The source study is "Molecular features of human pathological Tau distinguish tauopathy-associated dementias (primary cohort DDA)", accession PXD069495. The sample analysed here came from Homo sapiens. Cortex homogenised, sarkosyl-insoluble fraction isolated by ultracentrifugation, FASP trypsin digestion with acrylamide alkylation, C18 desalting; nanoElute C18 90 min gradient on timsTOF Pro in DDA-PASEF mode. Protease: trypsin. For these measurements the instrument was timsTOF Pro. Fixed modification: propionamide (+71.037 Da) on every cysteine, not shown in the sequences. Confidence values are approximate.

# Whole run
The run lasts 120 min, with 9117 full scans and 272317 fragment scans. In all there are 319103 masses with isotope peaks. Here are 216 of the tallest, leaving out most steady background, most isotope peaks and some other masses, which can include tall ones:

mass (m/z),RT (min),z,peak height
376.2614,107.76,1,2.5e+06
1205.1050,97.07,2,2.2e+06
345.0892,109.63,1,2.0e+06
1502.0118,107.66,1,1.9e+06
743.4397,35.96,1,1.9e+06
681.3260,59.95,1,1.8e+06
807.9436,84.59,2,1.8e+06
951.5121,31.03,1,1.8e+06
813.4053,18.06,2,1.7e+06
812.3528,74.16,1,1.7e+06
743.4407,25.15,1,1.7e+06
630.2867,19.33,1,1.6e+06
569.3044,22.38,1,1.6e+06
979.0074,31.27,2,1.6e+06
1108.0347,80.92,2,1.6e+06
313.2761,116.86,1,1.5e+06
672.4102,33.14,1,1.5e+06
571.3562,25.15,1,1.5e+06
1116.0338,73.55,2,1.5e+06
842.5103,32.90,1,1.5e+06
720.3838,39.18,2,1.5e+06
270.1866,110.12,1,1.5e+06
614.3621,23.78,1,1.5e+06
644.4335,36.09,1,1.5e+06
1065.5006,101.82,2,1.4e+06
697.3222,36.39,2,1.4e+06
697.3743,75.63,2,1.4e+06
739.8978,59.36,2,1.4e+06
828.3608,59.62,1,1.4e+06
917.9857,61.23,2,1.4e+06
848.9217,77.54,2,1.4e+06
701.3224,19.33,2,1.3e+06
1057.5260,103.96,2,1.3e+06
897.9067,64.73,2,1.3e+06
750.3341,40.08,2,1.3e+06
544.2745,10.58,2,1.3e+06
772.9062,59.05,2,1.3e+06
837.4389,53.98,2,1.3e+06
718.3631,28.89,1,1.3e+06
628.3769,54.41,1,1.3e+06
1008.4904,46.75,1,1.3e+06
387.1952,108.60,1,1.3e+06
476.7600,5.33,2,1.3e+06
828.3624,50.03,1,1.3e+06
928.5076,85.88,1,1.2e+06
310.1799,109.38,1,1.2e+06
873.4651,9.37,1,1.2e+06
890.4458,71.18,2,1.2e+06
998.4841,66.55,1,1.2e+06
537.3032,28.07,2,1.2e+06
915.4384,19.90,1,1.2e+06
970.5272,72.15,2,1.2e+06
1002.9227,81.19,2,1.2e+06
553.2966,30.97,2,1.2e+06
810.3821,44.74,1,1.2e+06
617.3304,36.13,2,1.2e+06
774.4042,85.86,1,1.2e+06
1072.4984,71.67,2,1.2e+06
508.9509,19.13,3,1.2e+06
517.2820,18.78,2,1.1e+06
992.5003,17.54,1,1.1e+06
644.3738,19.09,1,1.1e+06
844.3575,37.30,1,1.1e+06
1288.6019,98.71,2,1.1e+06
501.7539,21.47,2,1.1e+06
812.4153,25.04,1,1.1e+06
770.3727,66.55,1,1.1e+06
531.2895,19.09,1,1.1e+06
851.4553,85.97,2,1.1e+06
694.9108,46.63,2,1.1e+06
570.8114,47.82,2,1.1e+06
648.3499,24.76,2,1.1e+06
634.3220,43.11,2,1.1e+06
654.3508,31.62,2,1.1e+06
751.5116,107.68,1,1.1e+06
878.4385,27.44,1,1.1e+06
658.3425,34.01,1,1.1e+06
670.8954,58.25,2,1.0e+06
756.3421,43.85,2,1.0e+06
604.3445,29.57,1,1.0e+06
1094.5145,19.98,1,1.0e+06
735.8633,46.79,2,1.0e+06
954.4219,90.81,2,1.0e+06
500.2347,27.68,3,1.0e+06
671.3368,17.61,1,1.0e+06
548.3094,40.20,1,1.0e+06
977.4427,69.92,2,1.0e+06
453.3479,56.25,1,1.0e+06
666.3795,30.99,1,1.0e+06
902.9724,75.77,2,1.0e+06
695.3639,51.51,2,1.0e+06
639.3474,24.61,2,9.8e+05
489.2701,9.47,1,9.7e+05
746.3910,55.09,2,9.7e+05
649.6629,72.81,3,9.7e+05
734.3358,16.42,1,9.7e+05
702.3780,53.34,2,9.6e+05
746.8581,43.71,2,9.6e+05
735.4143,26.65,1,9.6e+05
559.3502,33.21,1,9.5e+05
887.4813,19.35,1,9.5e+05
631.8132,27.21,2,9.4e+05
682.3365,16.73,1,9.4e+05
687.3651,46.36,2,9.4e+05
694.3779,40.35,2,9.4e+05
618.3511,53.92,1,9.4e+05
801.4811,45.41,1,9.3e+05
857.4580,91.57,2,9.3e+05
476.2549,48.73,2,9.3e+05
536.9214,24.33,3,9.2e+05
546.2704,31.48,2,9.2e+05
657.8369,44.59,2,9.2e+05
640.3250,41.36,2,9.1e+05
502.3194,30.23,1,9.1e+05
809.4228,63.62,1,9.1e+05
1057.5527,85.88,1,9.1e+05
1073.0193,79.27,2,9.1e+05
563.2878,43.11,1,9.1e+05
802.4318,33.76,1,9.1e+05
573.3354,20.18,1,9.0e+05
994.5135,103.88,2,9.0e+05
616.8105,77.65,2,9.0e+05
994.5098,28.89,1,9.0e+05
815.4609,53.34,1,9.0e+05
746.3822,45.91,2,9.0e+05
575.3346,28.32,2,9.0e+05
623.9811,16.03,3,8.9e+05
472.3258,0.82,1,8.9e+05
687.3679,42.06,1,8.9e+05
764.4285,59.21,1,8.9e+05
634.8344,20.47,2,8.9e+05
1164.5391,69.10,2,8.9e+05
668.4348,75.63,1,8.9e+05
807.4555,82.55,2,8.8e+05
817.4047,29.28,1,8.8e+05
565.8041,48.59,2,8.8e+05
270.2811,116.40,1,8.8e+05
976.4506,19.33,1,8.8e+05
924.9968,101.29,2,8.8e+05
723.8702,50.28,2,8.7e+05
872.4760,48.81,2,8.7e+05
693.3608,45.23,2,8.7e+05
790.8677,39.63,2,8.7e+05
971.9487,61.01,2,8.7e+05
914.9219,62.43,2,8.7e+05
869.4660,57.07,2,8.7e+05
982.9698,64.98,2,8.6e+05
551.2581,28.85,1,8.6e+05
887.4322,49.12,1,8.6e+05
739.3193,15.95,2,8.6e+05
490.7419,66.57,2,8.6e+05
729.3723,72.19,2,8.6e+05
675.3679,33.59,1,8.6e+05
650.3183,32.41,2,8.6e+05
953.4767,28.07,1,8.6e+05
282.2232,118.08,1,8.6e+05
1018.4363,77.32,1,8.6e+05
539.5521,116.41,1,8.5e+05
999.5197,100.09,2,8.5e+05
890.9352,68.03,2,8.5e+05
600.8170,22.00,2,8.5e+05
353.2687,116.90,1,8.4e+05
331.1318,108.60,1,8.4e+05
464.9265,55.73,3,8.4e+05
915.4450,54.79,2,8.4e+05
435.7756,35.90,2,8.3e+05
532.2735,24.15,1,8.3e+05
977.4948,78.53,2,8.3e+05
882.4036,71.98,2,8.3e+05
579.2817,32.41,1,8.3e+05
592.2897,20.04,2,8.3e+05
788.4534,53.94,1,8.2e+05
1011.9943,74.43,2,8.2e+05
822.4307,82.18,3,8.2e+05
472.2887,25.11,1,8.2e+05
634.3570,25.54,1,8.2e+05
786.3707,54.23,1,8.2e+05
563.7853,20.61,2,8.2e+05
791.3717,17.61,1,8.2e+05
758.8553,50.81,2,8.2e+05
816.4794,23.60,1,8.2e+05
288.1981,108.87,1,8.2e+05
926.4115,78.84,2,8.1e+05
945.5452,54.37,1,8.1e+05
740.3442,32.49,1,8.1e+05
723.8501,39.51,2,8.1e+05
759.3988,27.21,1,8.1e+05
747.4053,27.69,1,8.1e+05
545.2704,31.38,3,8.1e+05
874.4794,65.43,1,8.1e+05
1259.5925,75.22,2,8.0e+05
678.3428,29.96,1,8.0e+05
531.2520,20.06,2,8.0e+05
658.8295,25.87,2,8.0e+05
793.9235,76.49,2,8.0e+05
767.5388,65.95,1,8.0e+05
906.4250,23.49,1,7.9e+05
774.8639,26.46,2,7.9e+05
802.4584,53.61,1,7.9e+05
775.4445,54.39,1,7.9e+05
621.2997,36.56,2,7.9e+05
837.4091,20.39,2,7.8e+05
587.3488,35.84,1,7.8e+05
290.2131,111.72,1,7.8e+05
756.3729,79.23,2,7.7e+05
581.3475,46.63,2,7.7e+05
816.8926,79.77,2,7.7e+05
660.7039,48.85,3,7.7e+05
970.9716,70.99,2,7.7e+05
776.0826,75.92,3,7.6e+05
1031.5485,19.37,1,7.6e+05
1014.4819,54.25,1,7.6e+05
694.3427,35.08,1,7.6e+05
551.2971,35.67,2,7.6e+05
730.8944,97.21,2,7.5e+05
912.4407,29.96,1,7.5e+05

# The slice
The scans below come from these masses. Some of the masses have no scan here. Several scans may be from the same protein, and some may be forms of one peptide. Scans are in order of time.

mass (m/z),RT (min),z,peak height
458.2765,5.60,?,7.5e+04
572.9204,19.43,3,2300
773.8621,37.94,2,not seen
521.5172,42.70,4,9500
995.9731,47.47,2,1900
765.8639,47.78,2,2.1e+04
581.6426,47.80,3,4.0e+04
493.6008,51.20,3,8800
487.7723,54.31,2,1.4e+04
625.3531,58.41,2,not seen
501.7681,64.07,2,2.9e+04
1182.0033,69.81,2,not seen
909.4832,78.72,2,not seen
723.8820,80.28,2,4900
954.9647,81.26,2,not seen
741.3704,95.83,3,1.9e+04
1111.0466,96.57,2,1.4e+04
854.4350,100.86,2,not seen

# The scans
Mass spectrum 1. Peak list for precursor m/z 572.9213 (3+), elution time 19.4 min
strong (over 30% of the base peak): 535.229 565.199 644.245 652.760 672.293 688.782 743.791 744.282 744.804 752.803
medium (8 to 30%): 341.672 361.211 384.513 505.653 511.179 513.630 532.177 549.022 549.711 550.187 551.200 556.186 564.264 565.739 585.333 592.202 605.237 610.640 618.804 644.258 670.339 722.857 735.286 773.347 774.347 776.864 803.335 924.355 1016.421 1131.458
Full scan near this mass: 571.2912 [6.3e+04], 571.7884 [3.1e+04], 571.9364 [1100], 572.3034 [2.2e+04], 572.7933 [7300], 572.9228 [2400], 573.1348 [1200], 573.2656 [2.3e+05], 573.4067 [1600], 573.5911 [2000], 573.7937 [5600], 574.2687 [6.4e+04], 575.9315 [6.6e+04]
Peaks accounted for: {"535.229": "y4", "672.293": "y5 +H", "773.347": "y6 +T", "1016.421": "y8 +DQ", "565.739": "y9^2 +N", "652.760": "y10^2 +C", "752.803": "y12^2 +EA", "644.245": "y10-NH3^2", "743.791": "y12-H2O^2", "744.282": "y12-NH3^2"}
ID: LVEACNDQTHNMDR
Estimated probability: 0.99

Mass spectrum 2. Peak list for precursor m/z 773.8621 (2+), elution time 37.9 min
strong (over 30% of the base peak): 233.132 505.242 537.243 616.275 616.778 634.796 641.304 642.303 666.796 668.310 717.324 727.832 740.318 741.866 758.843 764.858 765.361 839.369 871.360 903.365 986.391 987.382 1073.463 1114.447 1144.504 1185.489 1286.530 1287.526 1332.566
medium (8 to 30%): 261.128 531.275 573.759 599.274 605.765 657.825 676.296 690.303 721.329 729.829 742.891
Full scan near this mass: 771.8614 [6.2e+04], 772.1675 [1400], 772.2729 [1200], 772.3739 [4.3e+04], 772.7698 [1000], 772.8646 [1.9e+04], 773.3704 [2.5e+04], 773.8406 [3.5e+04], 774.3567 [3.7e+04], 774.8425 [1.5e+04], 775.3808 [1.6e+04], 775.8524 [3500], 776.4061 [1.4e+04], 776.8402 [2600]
Peaks accounted for: {"641.304": "y5", "903.365": "y7 +M[+15.9949]D", "1073.463": "y9 +GI", "537.243": "y9^2", "1144.504": "y10 +A", "616.275": "y11^2 +S", "1332.566": "y12 +T", "666.796": "y12^2", "717.324": "y13^2 +T", "531.275": "b6", "839.369": "y7-CH4SO", "505.242": "y9-CH4SO^2", "634.796": "y12-CH4SO^2", "741.866": "p-CH4SO^2", "764.858": "p-H2O^2", "765.361": "p-NH3^2", "616.778": "y11^2 iso1"}
ID: LTTSAGIM[+15.9949]DHEEAR
Estimated probability: 0.99

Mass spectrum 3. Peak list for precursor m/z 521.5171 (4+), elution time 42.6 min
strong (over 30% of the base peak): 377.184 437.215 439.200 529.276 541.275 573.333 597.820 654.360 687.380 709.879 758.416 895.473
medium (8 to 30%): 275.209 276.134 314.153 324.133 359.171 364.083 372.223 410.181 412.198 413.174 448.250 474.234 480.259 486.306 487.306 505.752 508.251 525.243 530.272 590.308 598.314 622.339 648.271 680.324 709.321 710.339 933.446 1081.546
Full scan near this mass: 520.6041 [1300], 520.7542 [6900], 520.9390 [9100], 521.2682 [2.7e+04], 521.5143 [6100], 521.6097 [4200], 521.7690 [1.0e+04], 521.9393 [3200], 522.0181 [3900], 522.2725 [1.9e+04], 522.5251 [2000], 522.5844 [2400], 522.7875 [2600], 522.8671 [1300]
Peaks accounted for: {"275.209": "y2 +KK", "486.306": "y4 +PN", "573.333": "y5 +S", "687.380": "y6 +N", "758.416": "y7 +A", "895.473": "y8 +H", "505.752": "y9^2 +D", "1081.546": "y10 +A", "541.275": "y10^2", "597.820": "y11^2 +L", "654.360": "y12^2 +L", "276.134": "b2 +QF", "377.184": "b3 +T", "474.234": "b4 +P", "648.271": "b5 +C", "372.223": "y3-NH3", "709.879": "y13-NH3^2", "359.171": "b3-H2O", "324.133": "int ADH", "410.181": "int HANS", "437.215": "int LADH"}
ID: QFTPCQLLADHANSPNKK
Estimated probability: 0.99

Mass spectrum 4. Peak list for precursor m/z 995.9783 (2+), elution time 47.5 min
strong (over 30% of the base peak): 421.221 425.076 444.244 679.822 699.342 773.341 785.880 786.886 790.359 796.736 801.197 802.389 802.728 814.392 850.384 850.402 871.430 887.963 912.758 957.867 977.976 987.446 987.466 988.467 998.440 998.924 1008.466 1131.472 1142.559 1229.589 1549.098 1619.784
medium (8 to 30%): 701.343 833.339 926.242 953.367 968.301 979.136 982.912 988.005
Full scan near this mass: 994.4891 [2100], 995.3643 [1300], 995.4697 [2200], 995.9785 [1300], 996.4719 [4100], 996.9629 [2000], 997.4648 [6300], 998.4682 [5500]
Peaks accounted for: {"701.343": "y7", "802.389": "y8 +T", "785.880": "y16^2", "814.392": "y17^2 +G", "850.402": "b9", "987.466": "p-NH3^2"}
ID: SYLGPGSTSPLETSGNPNGR
Estimated probability: 0.90

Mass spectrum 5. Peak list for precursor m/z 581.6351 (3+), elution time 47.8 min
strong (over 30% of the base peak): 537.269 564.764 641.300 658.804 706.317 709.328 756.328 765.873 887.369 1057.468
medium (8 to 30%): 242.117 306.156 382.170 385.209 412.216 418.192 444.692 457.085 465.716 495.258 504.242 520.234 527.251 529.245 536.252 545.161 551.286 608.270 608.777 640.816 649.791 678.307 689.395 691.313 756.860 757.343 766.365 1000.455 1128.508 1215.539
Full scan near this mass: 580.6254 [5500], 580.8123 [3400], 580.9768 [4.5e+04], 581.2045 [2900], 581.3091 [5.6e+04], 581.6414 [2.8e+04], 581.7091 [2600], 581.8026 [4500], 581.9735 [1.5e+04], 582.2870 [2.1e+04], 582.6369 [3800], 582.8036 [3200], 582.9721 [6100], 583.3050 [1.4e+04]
Peaks accounted for: {"504.242": "y4", "641.300": "y5 +H", "756.328": "y6 +D", "887.369": "y7 +M", "1000.455": "y8 +I", "1057.468": "y9 +G", "529.245": "y9^2", "1128.508": "y10 +A", "564.764": "y10^2", "1215.539": "y11 +S", "608.270": "y11^2", "658.804": "y12^2 +T", "709.328": "y13^2 +T", "765.873": "y14^2 +L", "520.234": "y9-H2O^2", "649.791": "y12-H2O^2", "756.860": "y14-H2O^2", "757.343": "y14-NH3^2"}
ID: IVLTTSAGIMDHEEAR
Estimated probability: 0.99

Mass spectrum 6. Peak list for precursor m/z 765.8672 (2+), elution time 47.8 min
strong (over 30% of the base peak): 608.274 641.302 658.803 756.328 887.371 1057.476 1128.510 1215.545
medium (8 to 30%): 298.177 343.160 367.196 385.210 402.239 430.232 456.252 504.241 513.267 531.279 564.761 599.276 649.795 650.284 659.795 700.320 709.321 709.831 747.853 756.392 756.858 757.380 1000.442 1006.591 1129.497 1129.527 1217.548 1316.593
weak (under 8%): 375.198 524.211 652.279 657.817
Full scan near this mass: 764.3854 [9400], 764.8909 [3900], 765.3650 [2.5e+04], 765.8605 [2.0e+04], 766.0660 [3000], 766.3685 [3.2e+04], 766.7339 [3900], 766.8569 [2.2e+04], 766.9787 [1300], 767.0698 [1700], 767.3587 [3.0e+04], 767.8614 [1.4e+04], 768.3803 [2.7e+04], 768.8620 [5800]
Relative to scan 2, this peptide measures about 15.99 Da lighter. Shared peaks include scan 2's b6 and y5. Moved by the same mass, divided by the ion's charge: that scan's y7 to 887.371, y9 to 1057.476, y10 to 1128.510, y11^2 to 608.274, y12 to 1316.593.
Peaks accounted for: {"375.198": "y3 +EAR", "504.241": "y4 +E", "641.302": "y5 +H", "756.328": "y6 +D", "887.371": "y7 +M", "1057.476": "y9 +GI", "1128.510": "y10 +A", "564.761": "y10^2", "1215.545": "y11 +S", "608.274": "y11^2", "1316.593": "y12 +T", "658.803": "y12^2", "709.321": "y13^2 +T", "531.279": "b6", "599.276": "y11-H2O^2", "649.795": "y12-H2O^2", "650.284": "y12-NH3^2", "700.320": "y13-H2O^2", "298.177": "b3-H2O", "385.210": "b4-H2O", "513.267": "b6-H2O", "756.858": "p-H2O^2"}
ID: LTTSAGIMDHEEAR
Estimated probability: 0.99

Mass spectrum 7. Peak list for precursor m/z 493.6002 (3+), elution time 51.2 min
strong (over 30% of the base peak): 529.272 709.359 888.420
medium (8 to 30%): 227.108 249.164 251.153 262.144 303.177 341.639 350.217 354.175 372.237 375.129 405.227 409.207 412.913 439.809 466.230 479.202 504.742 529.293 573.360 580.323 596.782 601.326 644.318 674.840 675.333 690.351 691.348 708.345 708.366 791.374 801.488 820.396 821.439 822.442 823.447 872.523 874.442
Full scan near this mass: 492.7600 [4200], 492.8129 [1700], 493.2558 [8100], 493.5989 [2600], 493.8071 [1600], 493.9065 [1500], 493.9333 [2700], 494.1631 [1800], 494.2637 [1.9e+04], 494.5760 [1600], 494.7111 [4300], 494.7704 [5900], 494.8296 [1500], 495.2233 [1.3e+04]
Peaks accounted for: {"303.177": "y2 +QR", "529.272": "y4 +PE", "791.374": "y6 +FD", "888.420": "y7 +P", "674.840": "y11-NH3^2", "573.360": "b5-H2O", "644.318": "b11-NH3^2", "350.217": "int VLH"}
ID: LQVLHPFDPEQR
Estimated probability: 0.65

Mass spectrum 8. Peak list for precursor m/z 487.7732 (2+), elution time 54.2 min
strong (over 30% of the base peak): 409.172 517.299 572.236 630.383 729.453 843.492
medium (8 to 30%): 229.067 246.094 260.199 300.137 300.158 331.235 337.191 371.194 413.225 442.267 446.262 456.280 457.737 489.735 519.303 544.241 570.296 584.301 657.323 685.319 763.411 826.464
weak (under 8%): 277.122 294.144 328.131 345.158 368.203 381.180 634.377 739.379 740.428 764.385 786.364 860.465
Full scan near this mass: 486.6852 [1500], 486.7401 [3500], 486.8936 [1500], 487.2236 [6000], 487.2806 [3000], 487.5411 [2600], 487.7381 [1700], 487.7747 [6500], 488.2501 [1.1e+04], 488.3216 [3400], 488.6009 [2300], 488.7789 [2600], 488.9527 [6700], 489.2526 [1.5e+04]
Peaks accounted for: {"260.199": "y2 +LK", "331.235": "y3 +A", "446.262": "y4 +D", "517.299": "y5 +A", "630.383": "y6 +L", "729.453": "y7 +V", "843.492": "y8 +N", "246.094": "b2 +MN", "345.158": "b3 +V", "826.464": "y8-NH3", "229.067": "b2-NH3", "328.131": "b3-NH3", "300.158": "int LAD", "371.194": "int LADA"}
ID: MNVLADALK
Estimated probability: 0.99

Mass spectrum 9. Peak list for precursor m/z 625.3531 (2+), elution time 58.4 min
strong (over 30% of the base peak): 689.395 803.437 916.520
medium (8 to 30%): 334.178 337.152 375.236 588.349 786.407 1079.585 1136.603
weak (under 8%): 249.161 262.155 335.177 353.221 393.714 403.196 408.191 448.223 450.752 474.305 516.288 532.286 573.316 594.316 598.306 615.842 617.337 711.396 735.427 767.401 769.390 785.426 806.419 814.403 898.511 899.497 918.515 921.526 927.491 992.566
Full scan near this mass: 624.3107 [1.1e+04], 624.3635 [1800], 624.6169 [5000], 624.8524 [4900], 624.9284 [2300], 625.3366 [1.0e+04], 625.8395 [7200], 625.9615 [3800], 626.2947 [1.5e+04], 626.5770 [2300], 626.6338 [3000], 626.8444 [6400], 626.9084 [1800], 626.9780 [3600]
Peaks accounted for: {"262.155": "y2 +SR", "375.236": "y3 +L", "474.305": "y4 +V", "588.349": "y5 +N", "689.395": "y6 +T", "803.437": "y7 +N", "916.520": "y8 +L", "1079.585": "y9 +Y", "1136.603": "y10 +G", "334.178": "b3 +LGY", "785.426": "y7-H2O", "786.407": "y7-NH3", "393.714": "y7-NH3^2", "898.511": "y8-H2O", "899.497": "y8-NH3", "448.223": "int GYLN"}
ID: LGYLNTNVLSR
Estimated probability: 0.99

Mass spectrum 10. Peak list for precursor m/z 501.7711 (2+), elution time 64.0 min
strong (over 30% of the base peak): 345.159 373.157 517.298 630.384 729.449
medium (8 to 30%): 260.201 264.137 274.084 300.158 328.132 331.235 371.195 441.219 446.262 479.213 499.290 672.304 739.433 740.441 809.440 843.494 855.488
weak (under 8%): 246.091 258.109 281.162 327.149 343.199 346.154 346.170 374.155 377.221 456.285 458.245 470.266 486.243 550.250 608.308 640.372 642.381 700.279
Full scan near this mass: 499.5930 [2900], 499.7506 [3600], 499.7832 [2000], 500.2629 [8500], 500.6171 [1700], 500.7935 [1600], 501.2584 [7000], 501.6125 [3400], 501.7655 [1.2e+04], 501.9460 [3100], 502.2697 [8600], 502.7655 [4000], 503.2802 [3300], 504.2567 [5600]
Relative to scan 8, this peptide measures about 28.00 Da heavier. The peaks in common include that scan's y2, y3, y4, y5, y6, y7 and y8. Moved by the same mass: scan 8's b2 to 274.084, b3 to 373.157.
Peaks accounted for: {"260.201": "y2 +LK", "331.235": "y3 +A", "446.262": "y4 +D", "517.298": "y5 +A", "630.384": "y6 +L", "729.449": "y7 +V", "843.494": "y8 +N", "274.084": "b2 +[+27.9949]-MN", "373.157": "b3 +V", "486.243": "b4 +L", "672.304": "b6 +AD", "499.290": "y5-H2O", "246.091": "a2", "345.159": "a3", "458.245": "a4", "258.109": "int ADA", "300.158": "int LAD", "371.195": "int LADA"}
ID: [+27.9949]-MNVLADALK
Estimated probability: 0.90

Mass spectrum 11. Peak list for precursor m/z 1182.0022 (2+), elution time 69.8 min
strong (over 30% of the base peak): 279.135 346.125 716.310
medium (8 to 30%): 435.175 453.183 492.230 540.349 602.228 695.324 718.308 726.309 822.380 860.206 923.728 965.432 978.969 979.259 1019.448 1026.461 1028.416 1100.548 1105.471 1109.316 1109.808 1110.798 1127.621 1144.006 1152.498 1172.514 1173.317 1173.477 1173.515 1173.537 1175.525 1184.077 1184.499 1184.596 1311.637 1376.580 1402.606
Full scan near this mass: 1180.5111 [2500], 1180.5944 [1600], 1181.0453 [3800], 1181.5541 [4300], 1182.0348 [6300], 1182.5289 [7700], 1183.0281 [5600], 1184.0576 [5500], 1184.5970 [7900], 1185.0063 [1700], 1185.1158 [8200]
Peaks accounted for: {"279.135": "y2 +PY", "453.183": "y3 +C", "822.380": "y6 +QQL", "1152.498": "y9 +SNE", "1402.606": "y11 +SY", "716.310": "b7", "1173.477": "p-NH3^2"}
ID: SGLDDVEASSSYSNEQQLCPY
Estimated probability: 0.85

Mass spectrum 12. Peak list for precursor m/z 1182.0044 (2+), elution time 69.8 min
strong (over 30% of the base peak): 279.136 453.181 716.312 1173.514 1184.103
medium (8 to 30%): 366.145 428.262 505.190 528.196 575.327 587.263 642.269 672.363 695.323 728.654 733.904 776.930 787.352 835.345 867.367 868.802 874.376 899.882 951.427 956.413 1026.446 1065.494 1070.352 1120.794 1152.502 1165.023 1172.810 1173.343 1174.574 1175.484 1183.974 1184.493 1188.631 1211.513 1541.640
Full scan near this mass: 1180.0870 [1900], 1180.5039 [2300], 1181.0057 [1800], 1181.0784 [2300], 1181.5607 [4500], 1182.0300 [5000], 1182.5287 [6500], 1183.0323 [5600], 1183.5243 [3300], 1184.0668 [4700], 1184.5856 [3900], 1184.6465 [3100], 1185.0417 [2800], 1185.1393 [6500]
The same precursor as scan 11 and at about the same time. Recurring here: scan 11's b7, y2, y3 and y9.
Peaks accounted for: {"279.136": "y2 +PY", "453.181": "y3 +C", "951.427": "y7", "1152.502": "y9 +SN", "587.263": "b6", "716.312": "b7 +E", "787.352": "b8 +A", "874.376": "b9 +S", "1211.513": "b12 +SSY", "1541.640": "b15 +SNE"}
ID: SGLDDVEASSSYSNEQQLCPY
Estimated probability: 0.90

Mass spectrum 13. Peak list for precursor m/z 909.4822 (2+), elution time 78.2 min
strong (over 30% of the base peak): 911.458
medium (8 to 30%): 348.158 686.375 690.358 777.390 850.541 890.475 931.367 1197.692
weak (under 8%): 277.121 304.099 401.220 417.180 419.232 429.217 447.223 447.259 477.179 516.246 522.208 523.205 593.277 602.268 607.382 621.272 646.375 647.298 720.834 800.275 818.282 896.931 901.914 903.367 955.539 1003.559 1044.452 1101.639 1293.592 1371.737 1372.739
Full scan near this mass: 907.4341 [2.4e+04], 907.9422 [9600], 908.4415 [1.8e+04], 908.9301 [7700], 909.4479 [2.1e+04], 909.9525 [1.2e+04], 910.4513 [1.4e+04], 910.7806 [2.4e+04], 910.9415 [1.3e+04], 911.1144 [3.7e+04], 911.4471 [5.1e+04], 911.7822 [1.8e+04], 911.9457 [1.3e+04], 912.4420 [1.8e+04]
Peaks accounted for: {"850.541": "y8", "1197.692": "y11 +PSY", "1371.737": "y12 +C", "686.375": "y12^2", "277.121": "b2 +EF", "348.158": "b3 +A", "447.223": "b4 +V", "621.272": "b5 +C", "429.217": "b4-H2O", "419.232": "a4", "593.277": "a5", "607.382": "int PPIVTV", "1372.739": "y12 iso1"}
ID: EFAVCPSYPPIVTVPK
Estimated probability: 0.90

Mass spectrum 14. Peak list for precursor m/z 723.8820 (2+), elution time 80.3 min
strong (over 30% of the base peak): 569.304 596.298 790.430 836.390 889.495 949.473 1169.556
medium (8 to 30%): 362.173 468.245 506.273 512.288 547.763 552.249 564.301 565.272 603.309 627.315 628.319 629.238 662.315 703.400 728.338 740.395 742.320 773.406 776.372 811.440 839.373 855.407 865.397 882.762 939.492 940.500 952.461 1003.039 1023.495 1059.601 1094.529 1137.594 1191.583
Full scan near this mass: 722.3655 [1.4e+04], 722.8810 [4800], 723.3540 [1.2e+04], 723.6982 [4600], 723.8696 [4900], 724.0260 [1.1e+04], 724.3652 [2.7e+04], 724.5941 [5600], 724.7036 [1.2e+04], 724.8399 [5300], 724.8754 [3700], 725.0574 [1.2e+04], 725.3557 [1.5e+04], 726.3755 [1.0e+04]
Peaks accounted for: {"839.373": "y7", "952.461": "y8 +L", "1023.495": "y9 +A", "1094.529": "y10 +A", "547.763": "y10^2", "1191.583": "y11 +P", "596.298": "y11^2", "564.301": "y11-CH4SO^2", "468.245": "int PAALD"}
ID: VGVPAALDM[+15.9949]MLTGR
Estimated probability: 0.45
Alternatives: VGVPAALDMM[+15.9949]LTGR (confidence 0.40)
The doubt is over which residue is modified.

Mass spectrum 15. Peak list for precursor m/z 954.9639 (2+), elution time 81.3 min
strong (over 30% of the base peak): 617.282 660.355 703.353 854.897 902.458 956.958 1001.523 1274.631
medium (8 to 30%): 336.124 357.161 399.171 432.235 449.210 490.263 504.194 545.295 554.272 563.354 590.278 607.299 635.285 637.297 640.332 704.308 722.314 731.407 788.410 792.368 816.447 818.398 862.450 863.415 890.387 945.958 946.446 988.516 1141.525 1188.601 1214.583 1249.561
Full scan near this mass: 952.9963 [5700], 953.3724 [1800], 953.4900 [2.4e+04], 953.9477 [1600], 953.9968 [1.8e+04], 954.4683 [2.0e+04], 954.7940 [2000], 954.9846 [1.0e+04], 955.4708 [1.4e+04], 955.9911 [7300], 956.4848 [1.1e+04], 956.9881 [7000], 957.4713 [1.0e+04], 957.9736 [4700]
Peaks accounted for: {"660.355": "y6", "788.410": "y7 +Q", "902.458": "y8 +N", "1001.523": "y9 +V", "1274.631": "y11 +SW", "336.124": "b3 +TM[+15.9949]S", "449.210": "b4 +L", "635.285": "b5 +W", "722.314": "b6 +S", "1249.561": "b10", "545.295": "y5-H2O", "617.282": "b5-H2O", "704.308": "b6-H2O", "890.387": "b7-H2O", "945.958": "p-H2O^2", "946.446": "p-NH3^2"}
ID: TM[+15.9949]SLWSWVNQPSELSK
Estimated probability: 0.99

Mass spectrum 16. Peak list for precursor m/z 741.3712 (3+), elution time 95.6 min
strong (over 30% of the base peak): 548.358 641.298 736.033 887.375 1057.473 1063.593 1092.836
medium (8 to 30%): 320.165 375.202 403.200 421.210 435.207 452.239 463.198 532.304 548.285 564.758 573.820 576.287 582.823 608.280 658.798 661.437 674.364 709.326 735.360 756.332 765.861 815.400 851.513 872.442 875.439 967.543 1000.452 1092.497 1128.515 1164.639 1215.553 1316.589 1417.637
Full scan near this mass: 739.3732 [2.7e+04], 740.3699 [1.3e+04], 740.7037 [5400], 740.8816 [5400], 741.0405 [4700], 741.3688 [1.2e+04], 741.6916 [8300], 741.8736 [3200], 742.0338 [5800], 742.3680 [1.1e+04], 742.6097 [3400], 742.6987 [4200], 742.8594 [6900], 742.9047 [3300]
Relative to scan 5, the neutral mass is about 479.21 Da heavier. The peaks in common include that scan's y9, y10, y10^2, y11, y11^2, y12^2, y13^2 and y14^2.
Peaks accounted for: {"375.202": "y3 +EAR", "641.298": "y5 +HE", "756.332": "y6 +D", "887.375": "y7 +M", "1000.452": "y8 +I", "1057.473": "y9 +G", "1128.515": "y10 +A", "564.758": "y10^2", "1215.553": "y11 +S", "608.280": "y11^2", "1316.589": "y12 +T", "658.798": "y12^2", "1417.637": "y13 +T", "709.326": "y13^2", "765.861": "y14^2 +L", "815.400": "y15^2 +V", "463.198": "b4-NH3", "576.287": "b5-NH3", "674.364": "b6-H2O", "735.360": "p-H2O^3"}
ID: QFGFIVLTTSAGIMDHEEAR
Estimated probability: 0.99

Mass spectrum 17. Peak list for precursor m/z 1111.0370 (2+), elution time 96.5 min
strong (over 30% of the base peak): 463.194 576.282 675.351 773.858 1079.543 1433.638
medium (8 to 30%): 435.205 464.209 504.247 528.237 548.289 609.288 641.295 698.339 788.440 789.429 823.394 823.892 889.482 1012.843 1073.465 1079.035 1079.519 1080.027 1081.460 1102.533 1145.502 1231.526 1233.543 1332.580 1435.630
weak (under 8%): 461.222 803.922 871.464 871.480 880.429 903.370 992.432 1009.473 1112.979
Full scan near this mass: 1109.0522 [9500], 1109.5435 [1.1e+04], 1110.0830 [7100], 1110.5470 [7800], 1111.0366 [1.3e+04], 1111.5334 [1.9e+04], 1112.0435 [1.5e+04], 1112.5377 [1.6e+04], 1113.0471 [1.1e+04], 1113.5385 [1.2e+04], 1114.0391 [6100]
Against scan 2, the neutral mass is about 674.35 Da heavier. Shared peaks include that scan's y5, y7, y9 and y12.
Peaks accounted for: {"504.247": "y4", "641.295": "y5 +H", "903.370": "y7 +M[+15.9949]D", "1073.465": "y9 +GI", "1231.526": "y11 +SA", "1332.580": "y12 +T", "1433.638": "y13 +T", "773.858": "y14^2 +L", "823.394": "y15^2 +V", "463.194": "b4", "576.282": "b5 +I", "675.351": "b6 +V", "788.440": "b7 +L", "889.482": "b8 +T", "1009.473": "y9-CH4SO", "871.464": "b8-H2O", "435.205": "a4", "548.289": "a5", "1079.035": "p-CH4SO^2", "1102.533": "p-NH3^2", "1079.543": "p-CH4SO^2 iso1"}
ID: [-17.0265]-QFGFIVLTTSAGIM[+15.9949]DHEEAR
Estimated probability: 0.99

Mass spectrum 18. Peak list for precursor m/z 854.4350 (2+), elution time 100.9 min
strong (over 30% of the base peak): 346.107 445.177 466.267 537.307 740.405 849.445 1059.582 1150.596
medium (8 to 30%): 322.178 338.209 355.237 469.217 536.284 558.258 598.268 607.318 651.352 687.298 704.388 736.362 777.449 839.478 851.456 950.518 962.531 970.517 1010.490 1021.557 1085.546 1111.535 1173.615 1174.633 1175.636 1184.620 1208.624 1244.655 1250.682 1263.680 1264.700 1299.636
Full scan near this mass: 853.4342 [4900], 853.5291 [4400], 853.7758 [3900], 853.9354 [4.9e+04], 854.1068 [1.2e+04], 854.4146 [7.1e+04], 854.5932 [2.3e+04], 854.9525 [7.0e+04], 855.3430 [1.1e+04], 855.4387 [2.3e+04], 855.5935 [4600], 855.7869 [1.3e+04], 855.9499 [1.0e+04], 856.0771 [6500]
Peaks accounted for: {"704.388": "y6", "851.456": "y7 +F", "950.518": "y8 +V", "1021.557": "y9 +A", "1150.596": "y10 +E", "1263.680": "y11 +I", "346.107": "b3 +[+27.9949]-ADM", "445.177": "b4 +V", "558.258": "b5 +I", "687.298": "b6 +E"}
ID: [+27.9949]-ADMVIEAVFEDLSLK
Estimated probability: 0.90

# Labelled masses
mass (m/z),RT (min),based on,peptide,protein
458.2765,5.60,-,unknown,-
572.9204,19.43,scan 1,LVEACNDQTHNMDR,MTMR9
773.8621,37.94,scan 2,LTTSAGIM[+15.9949]DHEEAR,RPS15A
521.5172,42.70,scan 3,QFTPCQLLADHANSPNKK,HADHA
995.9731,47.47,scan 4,SYLGPGSTSPLETSGNPNGR,SLC6A17
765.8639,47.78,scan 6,LTTSAGIMDHEEAR,RPS15A
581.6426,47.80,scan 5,IVLTTSAGIMDHEEAR,RPS15A
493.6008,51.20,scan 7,LQVLHPFDPEQR (uncertain),"MKRN2, if the peptide is right"
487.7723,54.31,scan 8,MNVLADALK,RPS15A
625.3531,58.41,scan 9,LGYLNTNVLSR,SLC6A17
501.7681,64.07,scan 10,[+27.9949]-MNVLADALK,RPS15A
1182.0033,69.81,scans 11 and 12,SGLDDVEASSSYSNEQQLCPY,MKRN2
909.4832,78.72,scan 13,EFAVCPSYPPIVTVPK,MTMR9
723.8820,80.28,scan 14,VGVPAALDM[+15.9949]MLTGR (site uncertain),HADHA
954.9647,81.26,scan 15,TM[+15.9949]SLWSWVNQPSELSK,MTMR9
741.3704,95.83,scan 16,QFGFIVLTTSAGIMDHEEAR,RPS15A
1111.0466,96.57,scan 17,[-17.0265]-QFGFIVLTTSAGIM[+15.9949]DHEEAR,RPS15A
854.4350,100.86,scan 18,[+27.9949]-ADMVIEAVFEDLSLK,HADHA

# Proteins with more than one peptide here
- Scans 1, 13 and 15: 3 peptides of Myotubularin-related protein 9 (MTMR9, Q96QG7). These scans cover residues 151-166, 281-294 and 454-469 of its 549 residues.
- Scans 2, 5, 6, 8, 10, 16 and 17: 4 peptides of Small ribosomal subunit protein uS8 (RPS15A, P62244). These scans cover residues 4-12 and 98-117 of its 130 residues.
- Scans 3, 14 and 18: 3 peptides of Trifunctional enzyme subunit alpha, mitochondrial (HADHA, P40939). These scans cover residues 192-205, 441-455 and 743-760 of its 763 residues.
- Scans 4 and 9: 2 peptides of Sodium-dependent neutral amino acid transporter SLC6A17 (SLC6A17, Q9H1V8). These scans cover residues 375-385 and 693-712 of its 727 residues.